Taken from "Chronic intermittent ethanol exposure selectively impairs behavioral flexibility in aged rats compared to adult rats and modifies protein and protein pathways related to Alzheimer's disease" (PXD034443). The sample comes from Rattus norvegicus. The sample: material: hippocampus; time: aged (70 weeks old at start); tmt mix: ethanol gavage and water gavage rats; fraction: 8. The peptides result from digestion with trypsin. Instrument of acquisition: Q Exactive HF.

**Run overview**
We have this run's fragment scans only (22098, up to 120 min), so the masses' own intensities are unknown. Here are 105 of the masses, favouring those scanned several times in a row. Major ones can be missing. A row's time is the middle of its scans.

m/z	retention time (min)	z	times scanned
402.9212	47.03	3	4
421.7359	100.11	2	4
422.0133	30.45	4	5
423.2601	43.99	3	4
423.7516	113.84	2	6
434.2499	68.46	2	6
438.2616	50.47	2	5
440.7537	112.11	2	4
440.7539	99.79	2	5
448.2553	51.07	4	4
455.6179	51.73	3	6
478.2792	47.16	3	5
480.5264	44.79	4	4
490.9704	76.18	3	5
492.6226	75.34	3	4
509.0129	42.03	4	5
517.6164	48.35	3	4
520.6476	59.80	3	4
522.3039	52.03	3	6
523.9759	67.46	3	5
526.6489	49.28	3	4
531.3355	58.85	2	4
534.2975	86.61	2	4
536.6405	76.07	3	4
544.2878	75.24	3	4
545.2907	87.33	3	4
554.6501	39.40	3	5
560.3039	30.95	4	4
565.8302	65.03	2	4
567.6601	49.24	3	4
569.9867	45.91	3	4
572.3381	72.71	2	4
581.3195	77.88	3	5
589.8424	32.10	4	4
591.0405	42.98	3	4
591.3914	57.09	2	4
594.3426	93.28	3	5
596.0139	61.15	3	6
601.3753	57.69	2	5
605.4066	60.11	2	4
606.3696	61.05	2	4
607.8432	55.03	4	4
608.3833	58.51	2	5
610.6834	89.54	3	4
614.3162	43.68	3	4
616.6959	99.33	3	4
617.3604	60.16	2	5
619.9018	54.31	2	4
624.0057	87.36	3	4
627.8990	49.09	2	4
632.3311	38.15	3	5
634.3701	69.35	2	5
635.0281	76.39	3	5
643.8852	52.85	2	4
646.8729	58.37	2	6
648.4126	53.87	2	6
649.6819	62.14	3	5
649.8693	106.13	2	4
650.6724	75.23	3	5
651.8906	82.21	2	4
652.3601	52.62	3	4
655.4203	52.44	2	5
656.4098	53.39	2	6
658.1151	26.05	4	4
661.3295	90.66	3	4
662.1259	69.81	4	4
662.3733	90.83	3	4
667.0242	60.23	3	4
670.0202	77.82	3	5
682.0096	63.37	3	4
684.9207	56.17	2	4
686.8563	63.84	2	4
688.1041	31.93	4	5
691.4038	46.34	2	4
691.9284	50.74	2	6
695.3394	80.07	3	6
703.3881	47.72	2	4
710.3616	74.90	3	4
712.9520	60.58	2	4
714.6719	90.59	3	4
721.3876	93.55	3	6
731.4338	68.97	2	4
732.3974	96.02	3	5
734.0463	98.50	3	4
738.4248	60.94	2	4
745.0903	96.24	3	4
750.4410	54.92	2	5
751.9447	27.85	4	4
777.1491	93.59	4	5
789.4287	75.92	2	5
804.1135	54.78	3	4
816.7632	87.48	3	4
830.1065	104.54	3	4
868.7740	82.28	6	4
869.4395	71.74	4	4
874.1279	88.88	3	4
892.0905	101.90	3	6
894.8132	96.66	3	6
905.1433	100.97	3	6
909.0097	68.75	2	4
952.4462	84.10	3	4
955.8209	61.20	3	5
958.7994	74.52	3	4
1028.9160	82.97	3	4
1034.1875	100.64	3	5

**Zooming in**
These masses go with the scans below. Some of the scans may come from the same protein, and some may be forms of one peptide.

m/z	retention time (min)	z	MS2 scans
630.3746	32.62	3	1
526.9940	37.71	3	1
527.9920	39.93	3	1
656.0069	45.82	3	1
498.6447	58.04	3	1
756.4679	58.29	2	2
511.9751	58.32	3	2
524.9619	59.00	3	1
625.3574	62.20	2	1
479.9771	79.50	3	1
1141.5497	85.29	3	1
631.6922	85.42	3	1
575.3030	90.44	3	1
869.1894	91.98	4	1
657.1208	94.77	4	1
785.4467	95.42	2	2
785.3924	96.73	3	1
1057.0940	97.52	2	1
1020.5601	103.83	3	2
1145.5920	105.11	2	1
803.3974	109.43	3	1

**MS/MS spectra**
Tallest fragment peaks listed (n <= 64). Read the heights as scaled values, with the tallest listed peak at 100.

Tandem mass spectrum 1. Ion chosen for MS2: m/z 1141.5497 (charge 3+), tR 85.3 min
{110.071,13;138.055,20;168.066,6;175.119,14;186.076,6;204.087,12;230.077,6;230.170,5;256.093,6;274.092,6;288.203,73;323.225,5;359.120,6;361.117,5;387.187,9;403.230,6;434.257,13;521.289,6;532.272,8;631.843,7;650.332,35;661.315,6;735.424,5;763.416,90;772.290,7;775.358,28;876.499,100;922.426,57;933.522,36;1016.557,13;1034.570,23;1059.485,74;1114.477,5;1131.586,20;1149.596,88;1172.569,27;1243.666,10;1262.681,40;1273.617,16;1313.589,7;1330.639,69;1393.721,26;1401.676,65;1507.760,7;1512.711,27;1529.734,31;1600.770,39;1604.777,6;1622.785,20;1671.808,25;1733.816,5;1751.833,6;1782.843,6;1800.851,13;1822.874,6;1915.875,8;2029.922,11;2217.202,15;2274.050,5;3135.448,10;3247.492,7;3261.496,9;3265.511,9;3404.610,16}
Explained peaks: 175.119 y1 +R | 288.203 y2 +L | 403.230 y3 +D | 532.272 y4 +E | 661.315 y5 +E | 775.358 y6 +N | 922.426 y7 +F | 1059.485 y8 +H | 1172.569 y9 +L | 1273.617 y10 +T | 1330.639 y11 +G | 1401.676 y12 +A | 1529.734 y13 +Q | 1600.770 y14 +A | 1671.808 y15 +A | 1800.851 y16 +E | 1915.875 y17 +D | 2029.922 y18 +N | 2274.050 y20 +LM | 434.257 b1 +(tmtpro)-E | 521.289 b2 +S | 650.332 b3 +E | 763.416 b4 +L | 876.499 b5 +L | 933.522 b6 +G | 1034.570 b7 +T | 1149.596 b8 +D | 1262.681 b9 +L | 1393.721 b10 +M | 1507.760 b11 +N | 1622.785 b12 +D | 1751.833 b13 +E | 1822.874 b14 +A | 3135.448 b26 | 1512.711 y13-NH3 | 1782.843 y16-H2O | 1016.557 b7-H2O | 1131.586 b8-H2O | 1604.777 b12-H2O | 1733.816 b13-H2O | 735.424 a4 | 230.077 int(ND) | 359.120 int(NDE) | 361.117 int(MND) | 387.187 int(LGTD) | 110.071 Imm-H
Rank 1: (tmtpro)-ESELLGTDLMNDEAAQAGTLHFNEEDLR
Reliability: 99%
From: Proenkephalin-B (Pdyn, P06300)

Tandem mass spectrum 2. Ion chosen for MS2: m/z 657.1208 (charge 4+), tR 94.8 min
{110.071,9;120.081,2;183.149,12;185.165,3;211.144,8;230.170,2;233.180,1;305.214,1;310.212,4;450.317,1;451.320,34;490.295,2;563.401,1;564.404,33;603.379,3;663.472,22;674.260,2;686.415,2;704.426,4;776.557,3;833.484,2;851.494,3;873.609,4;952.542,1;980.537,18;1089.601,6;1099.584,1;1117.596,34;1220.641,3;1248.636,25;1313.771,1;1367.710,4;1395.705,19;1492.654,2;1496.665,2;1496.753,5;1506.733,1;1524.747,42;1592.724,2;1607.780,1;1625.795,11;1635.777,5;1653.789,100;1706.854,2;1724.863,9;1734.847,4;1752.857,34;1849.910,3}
Explained peaks: 451.320 y1 +K(tmtpro) | 564.404 y2 +I | 663.472 y3 +V | 776.557 y4 +I | 873.609 y5 +P | 490.295 b2 +(tmtpro)-AN | 603.379 b3 +I | 704.426 b4 +T | 851.494 b5 +F | 980.537 b6 +E | 1117.596 b7 +H | 1248.636 b8 +M | 1395.705 b9 +F | 1524.747 b10 +E | 1653.789 b11 +E | 1752.857 b12 +V | 1849.910 b13 +P | 686.415 b4-H2O | 833.484 b5-H2O | 1099.584 b7-H2O | 1506.733 b10-H2O | 1635.777 b11-H2O | 1734.847 b12-H2O | 952.542 a6 | 1089.601 a7 | 1220.641 a8 | 1367.710 a9 | 1496.753 a10 | 1625.795 a11 | 1724.863 a12 | 183.149 int(PI-CO) | 211.144 int(PI) | 310.212 int(VPI) | 110.071 Imm-H | 120.081 Imm-F | 305.214 tag ion
Rank 1: (tmtpro)-ANITFEHMFEEVPIVIK(tmtpro)
Reliability: 99%
From: Eukaryotic translation initiation factor 3 subunit H (Eif3h, Q6P9U8)

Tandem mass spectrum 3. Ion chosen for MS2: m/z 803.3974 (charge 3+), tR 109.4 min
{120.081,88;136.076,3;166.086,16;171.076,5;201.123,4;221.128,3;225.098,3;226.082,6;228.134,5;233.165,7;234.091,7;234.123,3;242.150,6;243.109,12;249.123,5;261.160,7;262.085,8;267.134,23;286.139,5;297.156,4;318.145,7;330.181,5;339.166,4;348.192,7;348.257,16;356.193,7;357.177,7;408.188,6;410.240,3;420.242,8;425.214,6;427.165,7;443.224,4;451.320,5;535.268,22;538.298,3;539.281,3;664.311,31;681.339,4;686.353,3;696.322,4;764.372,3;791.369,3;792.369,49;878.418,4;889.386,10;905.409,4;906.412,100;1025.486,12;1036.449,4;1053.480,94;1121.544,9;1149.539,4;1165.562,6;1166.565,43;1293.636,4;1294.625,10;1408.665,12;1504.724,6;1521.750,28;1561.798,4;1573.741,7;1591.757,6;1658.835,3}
Explained peaks: 166.086 y1 +F | 267.134 y2 +T | 427.165 y3 +C(cam) | 420.242 b1 +(tmtpro)-D | 535.268 b2 +D | 664.311 b3 +E | 792.369 b4 +Q | 906.412 b5 +N | 1053.480 b6 +F | 1166.565 b7 +I | 1294.625 b8 +Q | 1408.665 b9 +N | 1521.750 b10 +L | 249.123 y2-H2O | 889.386 b5-NH3 | 1036.449 b6-NH3 | 1149.539 b7-NH3 | 1504.724 b10-NH3 | 1591.757 b11-NH3 | 764.372 a4 | 878.418 a5 | 1025.486 a6 | 201.123 int(LS) | 228.134 int(NL) | 233.165 int(FI-CO) | 234.091 int(C(cam)T-CO) | 242.150 int(IQ) | 243.109 int(QN) | 261.160 int(FI) | 262.085 int(C(cam)T) | 330.181 int(SLF-H2O) | 348.192 int(SLF) | 356.193 int(IQN) | 443.224 int(QNLS) | 120.081 Imm-F
Rank 1: (tmtpro)-DDEQNFIQNLSLFLC(cam)TF
Reliability: 99%
From: Exportin-1 (Xpo1, Q80U96)

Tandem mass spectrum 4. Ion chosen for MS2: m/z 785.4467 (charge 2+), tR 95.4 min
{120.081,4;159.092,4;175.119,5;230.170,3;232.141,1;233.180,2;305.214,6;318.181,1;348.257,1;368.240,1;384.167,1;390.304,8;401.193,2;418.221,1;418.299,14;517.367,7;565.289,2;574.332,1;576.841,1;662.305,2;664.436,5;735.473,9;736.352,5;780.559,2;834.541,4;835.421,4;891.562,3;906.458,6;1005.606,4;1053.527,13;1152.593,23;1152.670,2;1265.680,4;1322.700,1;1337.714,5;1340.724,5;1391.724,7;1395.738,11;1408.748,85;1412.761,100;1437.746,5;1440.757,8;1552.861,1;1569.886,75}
Explained peaks: 175.119 y1 +R | 232.141 y2 +G | 418.221 y3 +W | 565.289 y4 +F | 736.352 y6 +GN | 835.421 y7 +V | 906.458 y8 +A | 1053.527 y9 +F | 1152.593 y10 +V | 418.299 b1 +(tmtpro)-I | 517.367 b2 +V | 664.436 b3 +F | 735.473 b4 +A | 834.541 b5 +V | 891.562 b6 +G | 1005.606 b7 +N | 1152.670 b8 +F | 401.193 y3-NH3 | 662.305 y5-NH3 | 390.304 a1 | 1569.886 p | 318.181 int(VFA) | 120.081 Imm-F | 159.092 Imm-W | 305.214 tag ion
Rank 1: (tmtpro)-IVFAVGNFWGR
Reliability: 99%
From: Ornithine aminotransferase, mitochondrial (Oat, P04182)

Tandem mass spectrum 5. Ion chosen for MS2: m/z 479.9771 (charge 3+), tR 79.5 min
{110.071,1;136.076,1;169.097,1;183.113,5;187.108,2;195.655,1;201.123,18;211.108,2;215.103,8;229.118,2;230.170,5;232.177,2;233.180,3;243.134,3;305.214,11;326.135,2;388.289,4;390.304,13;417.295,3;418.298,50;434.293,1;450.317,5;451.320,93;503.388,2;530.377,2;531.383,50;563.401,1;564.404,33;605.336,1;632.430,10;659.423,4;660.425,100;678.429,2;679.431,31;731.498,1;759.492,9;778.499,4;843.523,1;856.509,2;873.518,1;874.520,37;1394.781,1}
Explained peaks: 451.320 y1 +K(tmtpro) | 564.404 y2 +L | 679.431 y3 +D | 778.499 y4 +V | 418.298 b1 +(tmtpro)-I | 531.383 b2 +L | 660.425 b3 +E | 759.492 b4 +V | 874.520 b5 +D | 434.293 y1-NH3 | 856.509 b5-H2O | 390.304 a1 | 503.388 a2 | 632.430 a3 | 731.498 a4 | 187.108 int(VD-CO) | 201.123 int(EV-CO) | 211.108 int(EV-H2O) | 215.103 int(VD) | 229.118 int(EV) | 243.134 int(LE) | 305.214 tag ion
Rank 1: (tmtpro)-ILEVDLK(tmtpro)
Reliability: 99%
From: Serine and arginine rich splicing factor 4 (Srsf4, G3V798)

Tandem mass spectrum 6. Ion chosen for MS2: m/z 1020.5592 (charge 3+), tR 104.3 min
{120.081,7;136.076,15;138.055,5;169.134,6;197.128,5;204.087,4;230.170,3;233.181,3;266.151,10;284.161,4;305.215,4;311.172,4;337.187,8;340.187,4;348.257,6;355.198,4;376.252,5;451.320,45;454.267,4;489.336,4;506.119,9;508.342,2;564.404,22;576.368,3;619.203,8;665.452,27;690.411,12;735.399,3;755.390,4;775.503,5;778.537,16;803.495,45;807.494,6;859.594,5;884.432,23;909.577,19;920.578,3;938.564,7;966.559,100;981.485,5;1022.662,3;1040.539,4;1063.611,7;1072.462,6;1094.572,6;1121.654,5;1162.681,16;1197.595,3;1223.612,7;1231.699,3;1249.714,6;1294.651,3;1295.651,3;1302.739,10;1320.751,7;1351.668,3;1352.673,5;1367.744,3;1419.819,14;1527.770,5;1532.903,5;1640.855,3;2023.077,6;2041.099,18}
Explained peaks: 451.320 y1 +K(tmtpro) | 564.404 y2 +I | 665.452 y3 +T | 778.537 y4 +L | 909.577 y5 +M | 1022.662 y6 +I | 1367.744 y9 +DDD | 1527.770 y10 +C(cam) | 1640.855 y11 +L | 376.252 b1 +(tmtpro)-A | 489.336 b2 +L | 576.368 b3 +S | 690.411 b5 +GG | 803.495 b6 +L | 966.559 b7 +Y | 1063.611 b8 +P | 1162.681 b9 +V | 1249.714 b10 +S | 1320.751 b11 +A | 1419.819 b12 +V | 1532.903 b13 +L | 755.390 y10-H2O(2+) | 1231.699 b10-H2O | 1302.739 b11-H2O | 348.257 a1 | 775.503 a6 | 938.564 a7 | 169.134 int(PV-CO) | 197.128 int(PV) | 266.151 int(PVS-H2O) | 284.161 int(PVS) | 355.198 int(PVSA) | 454.267 int(PVSAV) | 506.119 int(C(cam)DDD) | 136.076 Imm-Y | 305.215 tag ion
Rank 1: (tmtpro)-ALSGGLYPVSAVLC(cam)DDDIMLTIK(tmtpro)
Reliability: 99%
From: Ornithine aminotransferase, mitochondrial (Oat, P04182)

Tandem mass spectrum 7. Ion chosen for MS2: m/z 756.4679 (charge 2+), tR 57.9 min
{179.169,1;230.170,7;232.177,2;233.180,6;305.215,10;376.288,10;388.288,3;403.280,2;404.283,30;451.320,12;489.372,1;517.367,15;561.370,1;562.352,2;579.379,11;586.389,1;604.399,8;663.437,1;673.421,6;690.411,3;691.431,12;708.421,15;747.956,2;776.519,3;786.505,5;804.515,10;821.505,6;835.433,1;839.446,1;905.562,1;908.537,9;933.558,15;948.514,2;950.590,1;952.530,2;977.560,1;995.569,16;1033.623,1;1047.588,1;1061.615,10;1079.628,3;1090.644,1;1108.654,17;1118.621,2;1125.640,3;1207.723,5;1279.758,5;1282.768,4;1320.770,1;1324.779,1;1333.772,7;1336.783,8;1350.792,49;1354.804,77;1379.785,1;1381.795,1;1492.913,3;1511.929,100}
Explained peaks: 451.320 y1 +K(tmtpro) | 579.379 y2 +Q | 708.421 y3 +E | 821.505 y4 +I | 908.537 y5 +S | 995.569 y6 +S | 1108.654 y7 +I | 404.283 b1 +(tmtpro)-V | 517.367 b2 +I | 604.399 b3 +S | 691.431 b4 +S | 804.515 b5 +I | 933.558 b6 +E | 1061.615 b7 +Q | 561.370 y2-H2O | 562.352 y2-NH3 | 690.411 y3-H2O | 977.560 y6-H2O | 1090.644 y7-H2O | 586.389 b3-H2O | 673.421 b4-H2O | 786.505 b5-H2O | 376.288 a1 | 489.372 a2 | 663.437 a4 | 776.519 a5 | 905.562 a6 | 1033.623 a7 | 747.956 p-NH3(2+) | 1511.929 p | 305.215 tag ion
Rank 1: (tmtpro)-VISSIEQK(tmtpro)
Reliability: 90%
Close rivals: (tmtpro)-VLSSIEQK(tmtpro) 5%
Mass alone cannot separate the I and L versions.
From: 14-3-3 protein eta (Ywhah, P68511) (or a close relative)

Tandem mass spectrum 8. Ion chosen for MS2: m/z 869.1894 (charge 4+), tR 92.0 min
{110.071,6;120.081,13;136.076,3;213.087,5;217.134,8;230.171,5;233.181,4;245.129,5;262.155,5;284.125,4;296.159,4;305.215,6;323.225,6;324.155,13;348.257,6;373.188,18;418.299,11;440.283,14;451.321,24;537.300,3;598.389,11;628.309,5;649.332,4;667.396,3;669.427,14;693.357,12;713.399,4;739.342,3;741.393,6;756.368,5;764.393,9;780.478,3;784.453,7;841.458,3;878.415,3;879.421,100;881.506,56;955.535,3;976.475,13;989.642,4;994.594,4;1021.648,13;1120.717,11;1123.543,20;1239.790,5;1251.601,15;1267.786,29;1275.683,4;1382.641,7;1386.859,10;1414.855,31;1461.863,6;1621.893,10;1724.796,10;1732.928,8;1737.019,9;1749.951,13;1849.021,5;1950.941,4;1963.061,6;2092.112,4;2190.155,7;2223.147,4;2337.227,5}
Explained peaks: no assignments
Rank 1: unassigned

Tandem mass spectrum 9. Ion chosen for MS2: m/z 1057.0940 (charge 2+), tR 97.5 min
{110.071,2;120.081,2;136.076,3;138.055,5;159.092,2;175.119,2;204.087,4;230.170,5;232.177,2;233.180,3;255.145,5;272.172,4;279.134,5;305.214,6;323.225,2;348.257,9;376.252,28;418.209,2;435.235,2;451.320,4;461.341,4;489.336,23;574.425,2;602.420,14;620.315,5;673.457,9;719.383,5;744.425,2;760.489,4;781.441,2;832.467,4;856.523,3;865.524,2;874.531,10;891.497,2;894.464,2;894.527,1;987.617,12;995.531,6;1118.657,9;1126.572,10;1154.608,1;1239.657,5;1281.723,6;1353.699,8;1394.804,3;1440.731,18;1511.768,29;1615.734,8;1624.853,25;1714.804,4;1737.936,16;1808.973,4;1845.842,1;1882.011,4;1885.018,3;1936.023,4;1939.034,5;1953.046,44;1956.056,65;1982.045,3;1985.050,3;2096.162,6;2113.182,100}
Explained peaks: 175.119 y1 +R | 272.172 y2 +P | 435.235 y3 +Y | 620.315 y5 +GQ | 719.383 y6 +V | 832.467 y7 +I | 995.531 y8 +Y | 1126.572 y9 +M | 1239.657 y10 +I | 1353.699 y11 +N | 1440.731 y12 +S | 1511.768 y13 +A | 1624.853 y14 +I | 1737.936 y15 +I | 376.252 b1 +(tmtpro)-A | 489.336 b2 +I | 602.420 b3 +I | 673.457 b4 +A | 760.489 b5 +S | 874.531 b6 +N | 987.617 b7 +I | 1118.657 b8 +M | 1281.723 b9 +Y | 1394.804 b10 +I | 255.145 y2-NH3 | 418.209 y3-NH3 | 856.523 b6-H2O | 348.257 a1 | 461.341 a2 | 574.425 a3 | 2113.182 p | 136.076 Imm-Y | 305.214 tag ion
Rank 1: (tmtpro)-AIIASNIMYIVGQYPR
Reliability: 99%
From: Exportin-1 (Xpo1, Q80U96)

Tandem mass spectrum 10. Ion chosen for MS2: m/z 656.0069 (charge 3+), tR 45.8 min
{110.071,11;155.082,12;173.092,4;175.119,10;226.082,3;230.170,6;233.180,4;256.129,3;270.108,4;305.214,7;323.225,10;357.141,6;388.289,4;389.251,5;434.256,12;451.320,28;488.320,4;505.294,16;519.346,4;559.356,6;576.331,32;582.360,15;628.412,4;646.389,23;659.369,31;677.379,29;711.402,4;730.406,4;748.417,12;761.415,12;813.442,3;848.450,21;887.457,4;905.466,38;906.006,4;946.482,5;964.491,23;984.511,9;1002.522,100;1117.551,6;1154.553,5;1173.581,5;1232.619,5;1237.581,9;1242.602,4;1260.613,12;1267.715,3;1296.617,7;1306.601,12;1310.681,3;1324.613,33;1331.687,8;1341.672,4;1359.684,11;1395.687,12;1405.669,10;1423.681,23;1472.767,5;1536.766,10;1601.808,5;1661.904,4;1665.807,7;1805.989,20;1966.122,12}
Explained peaks: 175.119 y1 +R | 389.251 y3 +TL | 488.320 y4 +V | 559.356 y5 +A | 646.389 y6 +S | 761.415 y7 +D | 848.450 y8 +S | 905.466 y9 +G | 1002.522 y10 +P | 1117.551 y11 +D | 434.256 b1 +(tmtpro)-E | 505.294 b2 +A | 576.331 b3 +A | 677.379 b4 +T | 748.417 b5 +A | 964.491 b7 +TD | 887.457 y9-H2O | 984.511 y10-H2O | 659.369 b4-H2O | 730.406 b5-H2O | 946.482 b7-H2O | 155.082 int(PG) | 173.092 int(AT) | 270.108 int(DPG) | 357.141 int(DPGS) | 305.214 tag ion
Rank 1: (tmtpro)-EAATATDPGSDSAVTLR
Reliability: 99%
From: Solute carrier family 30, member 10 (Slc30a10, D3ZJB7)

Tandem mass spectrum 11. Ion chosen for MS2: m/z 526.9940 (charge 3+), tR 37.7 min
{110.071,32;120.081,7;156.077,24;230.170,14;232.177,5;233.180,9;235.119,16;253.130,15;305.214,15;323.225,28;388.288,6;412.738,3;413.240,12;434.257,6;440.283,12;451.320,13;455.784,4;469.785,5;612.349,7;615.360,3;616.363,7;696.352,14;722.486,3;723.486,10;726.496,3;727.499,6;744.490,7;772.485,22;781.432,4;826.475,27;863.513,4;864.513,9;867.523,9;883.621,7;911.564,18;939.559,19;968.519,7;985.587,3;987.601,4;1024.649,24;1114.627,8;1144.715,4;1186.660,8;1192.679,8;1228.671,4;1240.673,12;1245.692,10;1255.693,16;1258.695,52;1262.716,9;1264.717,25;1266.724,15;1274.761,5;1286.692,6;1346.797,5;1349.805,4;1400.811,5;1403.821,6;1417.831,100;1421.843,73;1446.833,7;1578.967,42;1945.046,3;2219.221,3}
Explained peaks: no assignments
Rank 1: no confident match

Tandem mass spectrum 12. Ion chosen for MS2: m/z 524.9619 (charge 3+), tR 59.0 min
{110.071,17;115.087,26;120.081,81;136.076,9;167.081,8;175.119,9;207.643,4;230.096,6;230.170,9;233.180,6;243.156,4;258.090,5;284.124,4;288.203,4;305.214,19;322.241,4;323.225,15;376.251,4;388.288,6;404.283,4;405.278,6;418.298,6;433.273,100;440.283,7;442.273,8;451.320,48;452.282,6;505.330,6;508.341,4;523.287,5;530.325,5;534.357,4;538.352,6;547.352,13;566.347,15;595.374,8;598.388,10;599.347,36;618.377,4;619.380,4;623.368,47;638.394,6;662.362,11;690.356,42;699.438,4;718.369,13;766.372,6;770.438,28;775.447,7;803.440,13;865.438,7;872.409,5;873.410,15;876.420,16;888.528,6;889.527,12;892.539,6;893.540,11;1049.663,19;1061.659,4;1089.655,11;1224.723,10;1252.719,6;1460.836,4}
Explained peaks: 451.320 y1 +K(tmtpro) | 566.347 y2 +D | 623.368 y3 +G | 770.438 y4 +F | 433.273 b1 +(tmtpro)-Q | 530.325 b2 +P | 690.356 b3 +C(cam) | 803.440 b4 +I | 405.278 a1 | 662.362 a3 | 775.447 a4 | 230.096 int(PC(cam)-CO) | 258.090 int(PC(cam)) | 120.081 Imm-F | 305.214 tag ion
Rank 1: (tmtpro)-QPC(cam)IFGDK(tmtpro)
Reliability: 99%
From: AP-3 complex subunit beta (Ap3b1, A0ABK0LIE5)

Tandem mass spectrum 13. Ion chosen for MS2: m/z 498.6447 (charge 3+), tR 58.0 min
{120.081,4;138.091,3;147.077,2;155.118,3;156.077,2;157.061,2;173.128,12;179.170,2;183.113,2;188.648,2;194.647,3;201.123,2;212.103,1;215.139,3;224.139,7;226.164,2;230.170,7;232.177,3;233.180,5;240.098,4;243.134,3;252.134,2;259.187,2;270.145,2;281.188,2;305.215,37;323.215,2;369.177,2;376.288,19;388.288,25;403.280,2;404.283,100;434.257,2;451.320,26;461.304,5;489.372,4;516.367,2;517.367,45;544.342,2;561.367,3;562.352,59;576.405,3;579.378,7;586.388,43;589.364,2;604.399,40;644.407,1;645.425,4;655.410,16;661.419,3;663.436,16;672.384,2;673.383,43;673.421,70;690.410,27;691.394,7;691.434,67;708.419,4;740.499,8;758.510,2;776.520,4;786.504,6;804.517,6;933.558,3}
Explained peaks: no assignments
Rank 1: unknown

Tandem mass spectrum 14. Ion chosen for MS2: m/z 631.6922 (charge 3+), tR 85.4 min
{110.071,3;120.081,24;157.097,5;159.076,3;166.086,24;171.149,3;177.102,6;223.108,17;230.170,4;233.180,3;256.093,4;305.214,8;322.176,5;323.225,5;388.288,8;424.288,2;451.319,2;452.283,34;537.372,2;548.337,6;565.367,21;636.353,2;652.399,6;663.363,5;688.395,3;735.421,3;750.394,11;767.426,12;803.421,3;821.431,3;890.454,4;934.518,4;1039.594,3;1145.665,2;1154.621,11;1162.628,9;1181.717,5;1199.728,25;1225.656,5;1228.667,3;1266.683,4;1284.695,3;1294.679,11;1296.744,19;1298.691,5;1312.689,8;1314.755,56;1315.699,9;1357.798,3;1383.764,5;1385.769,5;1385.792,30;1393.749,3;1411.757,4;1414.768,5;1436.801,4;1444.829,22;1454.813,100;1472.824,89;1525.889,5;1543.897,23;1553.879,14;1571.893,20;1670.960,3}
Explained peaks: 166.086 y1 +F | 223.108 y2 +G | 322.176 y3 +V | 452.283 b1 +(tmtpro)-F | 565.367 b2 +I | 652.399 b3 +S | 767.426 b4 +D | 1199.728 b5 +K(tmtpro) | 1314.755 b6 +D | 1385.792 b7 +A | 1472.824 b8 +S | 1571.893 b9 +V | 1670.960 b10 +V | 1181.717 b5-H2O | 1296.744 b6-H2O | 1454.813 b8-H2O | 1553.879 b9-H2O | 424.288 a1 | 537.372 a2 | 1357.798 a7 | 1444.829 a8 | 1543.897 a9 | 157.097 int(VG) | 159.076 int(AS) | 548.337 int(DK(tmtpro)) | 663.363 int(DK(tmtpro)D) | 750.394 int(SDK(tmtpro)D) | 120.081 Imm-F | 305.214 tag ion
Rank 1: (tmtpro)-FISDK(tmtpro)DASVVGF
Reliability: 99%
From: Protein disulfide-isomerase A3 (Pdia3, P11598)

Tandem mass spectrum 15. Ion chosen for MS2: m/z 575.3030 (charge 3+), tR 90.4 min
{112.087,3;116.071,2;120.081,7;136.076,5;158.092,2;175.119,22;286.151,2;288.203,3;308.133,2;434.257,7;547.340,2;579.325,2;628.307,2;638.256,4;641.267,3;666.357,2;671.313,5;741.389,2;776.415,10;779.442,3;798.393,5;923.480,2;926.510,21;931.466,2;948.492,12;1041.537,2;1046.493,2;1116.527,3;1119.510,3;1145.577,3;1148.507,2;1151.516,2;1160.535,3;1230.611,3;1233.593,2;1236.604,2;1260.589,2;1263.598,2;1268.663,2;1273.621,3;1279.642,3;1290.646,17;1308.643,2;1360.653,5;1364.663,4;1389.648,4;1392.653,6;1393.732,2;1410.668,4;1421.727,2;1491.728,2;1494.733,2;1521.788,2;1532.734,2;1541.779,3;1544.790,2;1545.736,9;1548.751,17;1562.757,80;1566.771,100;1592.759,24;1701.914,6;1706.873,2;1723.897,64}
Explained peaks: 175.119 y1 +R | 579.325 y4 +YLQ | 666.357 y5 +S | 779.442 y6 +I | 926.510 y7 +F | 1290.646 y10 +LND(na) | 434.257 b1 +(tmtpro)-E | 547.340 b2 +L | 798.393 b4 +ND(na) | 1145.577 b7 +FIS | 1308.643 b8 +Y | 1421.727 b9 +L | 158.092 y1-NH3 | 286.151 y2-NH3 | 1046.493 y8-NH3 | 1160.535 y9-NH3 | 1273.621 y10-NH3 | 1393.732 a9 | 1723.897 p | 112.087 Imm-R-NH3 | 120.081 Imm-F | 136.076 Imm-Y
Rank 1: (tmtpro)-ELNDFISYLQR + a sodium ion in place of a proton (+21.982 Da) (site open)
Reliability: 90%
From: Protein disulfide-isomerase A3 (Pdia3, P11598)

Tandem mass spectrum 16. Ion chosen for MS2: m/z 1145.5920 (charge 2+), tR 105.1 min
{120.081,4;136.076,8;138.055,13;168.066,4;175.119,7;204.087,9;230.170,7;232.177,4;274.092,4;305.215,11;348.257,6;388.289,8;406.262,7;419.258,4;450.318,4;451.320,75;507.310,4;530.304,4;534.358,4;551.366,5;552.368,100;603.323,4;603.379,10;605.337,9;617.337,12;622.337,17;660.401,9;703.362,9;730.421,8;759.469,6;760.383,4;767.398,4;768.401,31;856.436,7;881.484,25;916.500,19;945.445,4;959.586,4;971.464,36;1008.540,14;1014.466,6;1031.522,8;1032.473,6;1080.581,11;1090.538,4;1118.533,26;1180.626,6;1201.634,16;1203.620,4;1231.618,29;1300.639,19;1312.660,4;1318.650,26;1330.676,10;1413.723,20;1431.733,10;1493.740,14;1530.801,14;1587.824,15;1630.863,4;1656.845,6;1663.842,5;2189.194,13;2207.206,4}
Explained peaks: 451.320 y1 +K(tmtpro) | 552.368 y2 +T | 703.362 y3 +C(triox) | 760.383 y4 +G | 406.262 b1 +(tmtpro)-T | 507.310 b2 +T | 622.337 b3 +D | 856.436 b5 +FS | 971.464 b6 +D | 1118.533 b7 +F | 1231.618 b8 +L | 1318.650 b9 +S | 1431.733 b10 +I | 1530.801 b11 +V | 1587.824 b12 +G | 534.358 y2-H2O | 1300.639 b9-H2O | 1413.723 b10-H2O | 1090.538 a7 | 1203.620 a8 | 120.081 Imm-F | 305.215 tag ion
Rank 1: (tmtpro)-TTDFSDFLSIVGC(triox)TK(tmtpro)
Reliability: 90%
From: Cysteine and histidine-rich domain-containing protein 1 (Chordc1, D4A4T9)

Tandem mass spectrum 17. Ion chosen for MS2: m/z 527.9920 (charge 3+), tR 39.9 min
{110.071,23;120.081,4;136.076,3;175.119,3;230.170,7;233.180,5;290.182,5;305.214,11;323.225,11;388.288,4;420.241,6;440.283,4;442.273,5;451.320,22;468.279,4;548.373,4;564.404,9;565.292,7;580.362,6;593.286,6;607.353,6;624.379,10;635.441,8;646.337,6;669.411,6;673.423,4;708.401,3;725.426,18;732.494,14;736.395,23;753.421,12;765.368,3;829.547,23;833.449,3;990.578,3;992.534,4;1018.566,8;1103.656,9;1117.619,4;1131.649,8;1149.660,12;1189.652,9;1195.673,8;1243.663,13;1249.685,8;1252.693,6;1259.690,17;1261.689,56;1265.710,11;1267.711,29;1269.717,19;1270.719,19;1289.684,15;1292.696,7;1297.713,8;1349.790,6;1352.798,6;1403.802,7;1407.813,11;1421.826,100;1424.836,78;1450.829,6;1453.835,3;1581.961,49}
Explained peaks: 451.320 y1 +K(tmtpro) | 564.404 y2 +L | 635.441 y3 +A | 732.494 y4 +P | 829.547 y5 +P | 468.279 b1 +(tmtpro)-Y | 624.379 b2 +R | 753.421 b3 +E | 1018.566 b6 +PPA | 1131.649 b7 +L | 607.353 b2-NH3 | 736.395 b3-NH3 | 833.449 b4-NH3 | 440.283 a1 | 725.426 a3 | 1103.656 a7 | 1581.961 p | 136.076 Imm-Y | 305.214 tag ion
Rank 1: (tmtpro)-YREPPALK(tmtpro)
Reliability: 99%
From: La ribonucleoprotein 4B (Larp4b, A0A8I6AUI4)

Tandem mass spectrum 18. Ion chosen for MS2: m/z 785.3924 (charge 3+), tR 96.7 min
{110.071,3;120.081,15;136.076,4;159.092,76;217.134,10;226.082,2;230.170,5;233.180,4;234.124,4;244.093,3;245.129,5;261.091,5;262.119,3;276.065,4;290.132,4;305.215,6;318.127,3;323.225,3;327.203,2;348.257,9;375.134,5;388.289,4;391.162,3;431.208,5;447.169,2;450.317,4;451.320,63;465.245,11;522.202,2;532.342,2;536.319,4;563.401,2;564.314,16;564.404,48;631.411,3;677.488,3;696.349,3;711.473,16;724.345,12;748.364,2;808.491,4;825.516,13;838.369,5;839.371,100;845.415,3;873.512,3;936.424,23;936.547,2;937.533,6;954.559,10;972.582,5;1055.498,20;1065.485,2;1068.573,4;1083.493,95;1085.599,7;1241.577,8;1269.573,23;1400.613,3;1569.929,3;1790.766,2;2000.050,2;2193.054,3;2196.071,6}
Explained peaks: 451.320 y1 +K(tmtpro) | 564.404 y2 +I | 711.473 y3 +F | 825.516 y4 +N | 954.559 y5 +E | 1085.599 y6 +M | 465.245 b1 +(tmtpro)-C(cam) | 564.314 b2 +V | 724.345 b3 +C(cam) | 839.371 b4 +D | 936.424 b5 +P | 1083.493 b6 +F | 1269.573 b7 +W | 1400.613 b8 +M | 1790.766 b11 +ENF | 808.491 y4-NH3 | 936.547 y5-H2O | 937.533 y5-NH3 | 1068.573 y6-NH3 | 1065.485 b6-H2O | 536.319 a2 | 696.349 a3 | 1055.498 a6 | 1241.577 a7 | 217.134 int(PF-CO) | 226.082 int(EN-H2O) | 234.124 int(NF-CO) | 244.093 int(EN) | 245.129 int(PF) | 261.091 int(ME) | 262.119 int(NF) | 276.065 int(C(cam)D) | 290.132 int(WM-CO) | 318.127 int(WM) | 375.134 int(VC(cam)D) | 391.162 int(ENF) | 431.208 int(PFW) | 447.169 int(WME) | 522.202 int(MENF) | 120.081 Imm-F | 159.092 Imm-W | 305.215 tag ion
Rank 1: (tmtpro)-C(cam)VC(cam)DPFWMENFIK(tmtpro)
Reliability: 99%
From: KIAA0319 like (Kiaa0319l, A0A8I6APE1)

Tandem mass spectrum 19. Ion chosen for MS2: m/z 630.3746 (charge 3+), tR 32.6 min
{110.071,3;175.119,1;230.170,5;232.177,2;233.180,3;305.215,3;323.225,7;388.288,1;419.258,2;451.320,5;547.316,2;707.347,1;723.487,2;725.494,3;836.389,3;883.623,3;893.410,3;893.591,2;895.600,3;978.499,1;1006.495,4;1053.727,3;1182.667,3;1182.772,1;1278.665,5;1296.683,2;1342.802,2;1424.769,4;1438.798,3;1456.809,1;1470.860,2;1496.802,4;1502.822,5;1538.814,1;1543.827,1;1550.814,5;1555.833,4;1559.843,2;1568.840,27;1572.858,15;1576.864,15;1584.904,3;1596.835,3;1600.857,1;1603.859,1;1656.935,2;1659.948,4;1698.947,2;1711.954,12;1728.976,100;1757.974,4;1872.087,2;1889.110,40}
Explained peaks: 451.320 y1 +K(tmtpro) | 883.623 y2 +K(tmtpro) | 1053.727 y4 +GI | 1182.772 y5 +E | 1342.802 y6 +C(cam) | 1470.860 y7 +Q | 419.258 b1 +(tmtpro)-N | 547.316 b2 +Q | 707.347 b3 +C(cam) | 836.389 b4 +E | 893.410 b5 +G | 1006.495 b6 +I | 1438.798 b7 +K(tmtpro) | 978.499 a6 | 1889.110 p | 305.215 tag ion
Rank 1: (tmtpro)-NQC(cam)EGIK(tmtpro)K(tmtpro)
Reliability: 90%
From: Exportin-1 (Xpo1, Q80U96)

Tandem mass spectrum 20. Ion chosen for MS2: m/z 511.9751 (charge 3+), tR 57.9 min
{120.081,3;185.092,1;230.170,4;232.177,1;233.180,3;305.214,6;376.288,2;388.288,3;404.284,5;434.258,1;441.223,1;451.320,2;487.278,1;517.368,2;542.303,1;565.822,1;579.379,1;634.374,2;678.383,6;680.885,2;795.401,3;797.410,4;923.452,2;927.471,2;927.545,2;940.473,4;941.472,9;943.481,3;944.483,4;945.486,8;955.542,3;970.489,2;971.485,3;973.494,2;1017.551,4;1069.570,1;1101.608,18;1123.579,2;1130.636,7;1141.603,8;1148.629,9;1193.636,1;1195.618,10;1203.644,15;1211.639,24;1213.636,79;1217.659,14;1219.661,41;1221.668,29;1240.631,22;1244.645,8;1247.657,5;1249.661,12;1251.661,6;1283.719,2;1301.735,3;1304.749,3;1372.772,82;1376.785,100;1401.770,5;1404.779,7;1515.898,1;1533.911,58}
Explained peaks: 451.320 y1 +K(tmtpro) | 579.379 y2 +Q | 1017.551 y6 | 1130.636 y7 +I | 565.822 y7(2+) | 404.284 b1 +(tmtpro)-V | 517.368 b2 +I | 955.542 b6 | 376.288 a1 | 927.545 a6 | 1533.911 p | 305.214 tag ion
Rank 1: (tmtpro)-VISSIEQK(tmtpro) + a sodium ion in place of a proton (+21.982 Da) (site open)
Reliability: 25%
Close rivals: other 75%
From: 14-3-3 protein eta (Ywhah, P68511) (or a close relative), if the peptide is right

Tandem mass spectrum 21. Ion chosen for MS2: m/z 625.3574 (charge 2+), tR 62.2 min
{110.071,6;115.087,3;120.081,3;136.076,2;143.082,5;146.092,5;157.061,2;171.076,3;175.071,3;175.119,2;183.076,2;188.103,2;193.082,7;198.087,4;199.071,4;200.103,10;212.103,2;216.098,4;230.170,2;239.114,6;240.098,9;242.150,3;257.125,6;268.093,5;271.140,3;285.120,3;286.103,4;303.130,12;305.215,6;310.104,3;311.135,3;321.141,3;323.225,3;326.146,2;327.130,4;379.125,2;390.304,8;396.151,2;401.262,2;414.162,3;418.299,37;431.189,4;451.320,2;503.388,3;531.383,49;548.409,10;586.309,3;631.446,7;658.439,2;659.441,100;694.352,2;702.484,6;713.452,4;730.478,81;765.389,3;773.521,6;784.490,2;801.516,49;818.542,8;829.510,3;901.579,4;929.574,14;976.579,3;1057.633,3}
Explained peaks: 193.082 y2 +SS | 321.141 y3 +Q | 418.299 b1 +(tmtpro)-L | 531.383 b2 +L | 659.441 b3 +Q | 730.478 b4 +A | 801.516 b5 +A | 929.574 b6 +Q | 1057.633 b7 +Q | 175.071 y2-H2O | 303.130 y3-H2O | 431.189 y4-H2O | 713.452 b4-NH3 | 784.490 b5-NH3 | 390.304 a1 | 503.388 a2 | 631.446 a3 | 702.484 a4 | 773.521 a5 | 901.579 a6 | 115.087 int(AA-CO) | 143.082 int(AA) | 188.103 int(QS-CO) | 198.087 int(QS-H2O) | 200.103 int(QA) | 216.098 int(QS) | 242.150 int(LQ) | 257.125 int(QQ) | 271.140 int(QAA) | 305.215 tag ion
Rank 1: (tmtpro)-LLQAAQQSS
Reliability: 99%
From: PET100 cytochrome c oxidase chaperone (Pet100, A0A8I6A169)

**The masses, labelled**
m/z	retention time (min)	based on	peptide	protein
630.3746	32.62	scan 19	(tmtpro)-NQC(cam)EGIK(tmtpro)K(tmtpro)	Xpo1
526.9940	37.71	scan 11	unknown	-
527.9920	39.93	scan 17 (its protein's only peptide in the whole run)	(tmtpro)-YREPPALK(tmtpro)	Larp4b (rests on one peptide)
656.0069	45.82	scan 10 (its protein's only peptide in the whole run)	(tmtpro)-EAATATDPGSDSAVTLR	Slc30a10 (rests on one peptide)
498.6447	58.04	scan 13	unknown	-
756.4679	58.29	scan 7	(tmtpro)-VISSIEQK(tmtpro)	Ywhah (or a close relative)
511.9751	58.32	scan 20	(tmtpro)-VISSIEQK(tmtpro) with a sodium ion in place of a proton (+21.982 Da); the site is not settled (only a guess)	Ywhah (or a close relative), if the peptide is right
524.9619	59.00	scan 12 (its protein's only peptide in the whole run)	(tmtpro)-QPC(cam)IFGDK(tmtpro)	Ap3b1 (rests on one peptide)
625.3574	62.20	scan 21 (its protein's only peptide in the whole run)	(tmtpro)-LLQAAQQSS	Pet100 (rests on one peptide)
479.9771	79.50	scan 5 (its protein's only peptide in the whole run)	(tmtpro)-ILEVDLK(tmtpro)	Srsf4 (rests on one peptide)
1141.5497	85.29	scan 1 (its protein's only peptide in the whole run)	(tmtpro)-ESELLGTDLMNDEAAQAGTLHFNEEDLR	Pdyn (rests on one peptide)
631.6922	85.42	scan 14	(tmtpro)-FISDK(tmtpro)DASVVGF	Pdia3
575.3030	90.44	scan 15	(tmtpro)-ELNDFISYLQR and a sodium ion in place of a proton (+21.982 Da), position not fixed by the fragments	Pdia3
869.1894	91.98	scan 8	unknown	-
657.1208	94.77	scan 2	(tmtpro)-ANITFEHMFEEVPIVIK(tmtpro)	Eif3h
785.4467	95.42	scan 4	(tmtpro)-IVFAVGNFWGR	Oat
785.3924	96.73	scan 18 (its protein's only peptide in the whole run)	(tmtpro)-C(cam)VC(cam)DPFWMENFIK(tmtpro)	KIAA0319 like (A0A8I6APE1) (rests on one peptide)
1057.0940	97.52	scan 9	(tmtpro)-AIIASNIMYIVGQYPR	Xpo1
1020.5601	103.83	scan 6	(tmtpro)-ALSGGLYPVSAVLC(cam)DDDIMLTIK(tmtpro)	Oat
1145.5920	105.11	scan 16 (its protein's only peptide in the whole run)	(tmtpro)-TTDFSDFLSIVGC(triox)TK(tmtpro)	Chordc1 (rests on one peptide)
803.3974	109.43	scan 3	(tmtpro)-DDEQNFIQNLSLFLC(cam)TF	Xpo1

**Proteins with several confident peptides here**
- Scans 3, 9 and 19: 3 peptides of Exportin-1 (Xpo1, Q80U96). These scans cover residues 97-104, 313-329 and 538-553 of its 1071 residues.
- Scans 4 and 6: 2 peptides of Ornithine aminotransferase, mitochondrial (Oat, P04182). These scans cover residues 170-180 and 293-315 of its 439 residues.
- Scans 14 and 15: 2 peptides of Protein disulfide-isomerase A3 (Pdia3, P11598). These scans cover residues 148-159 and 472-482 of its 505 residues.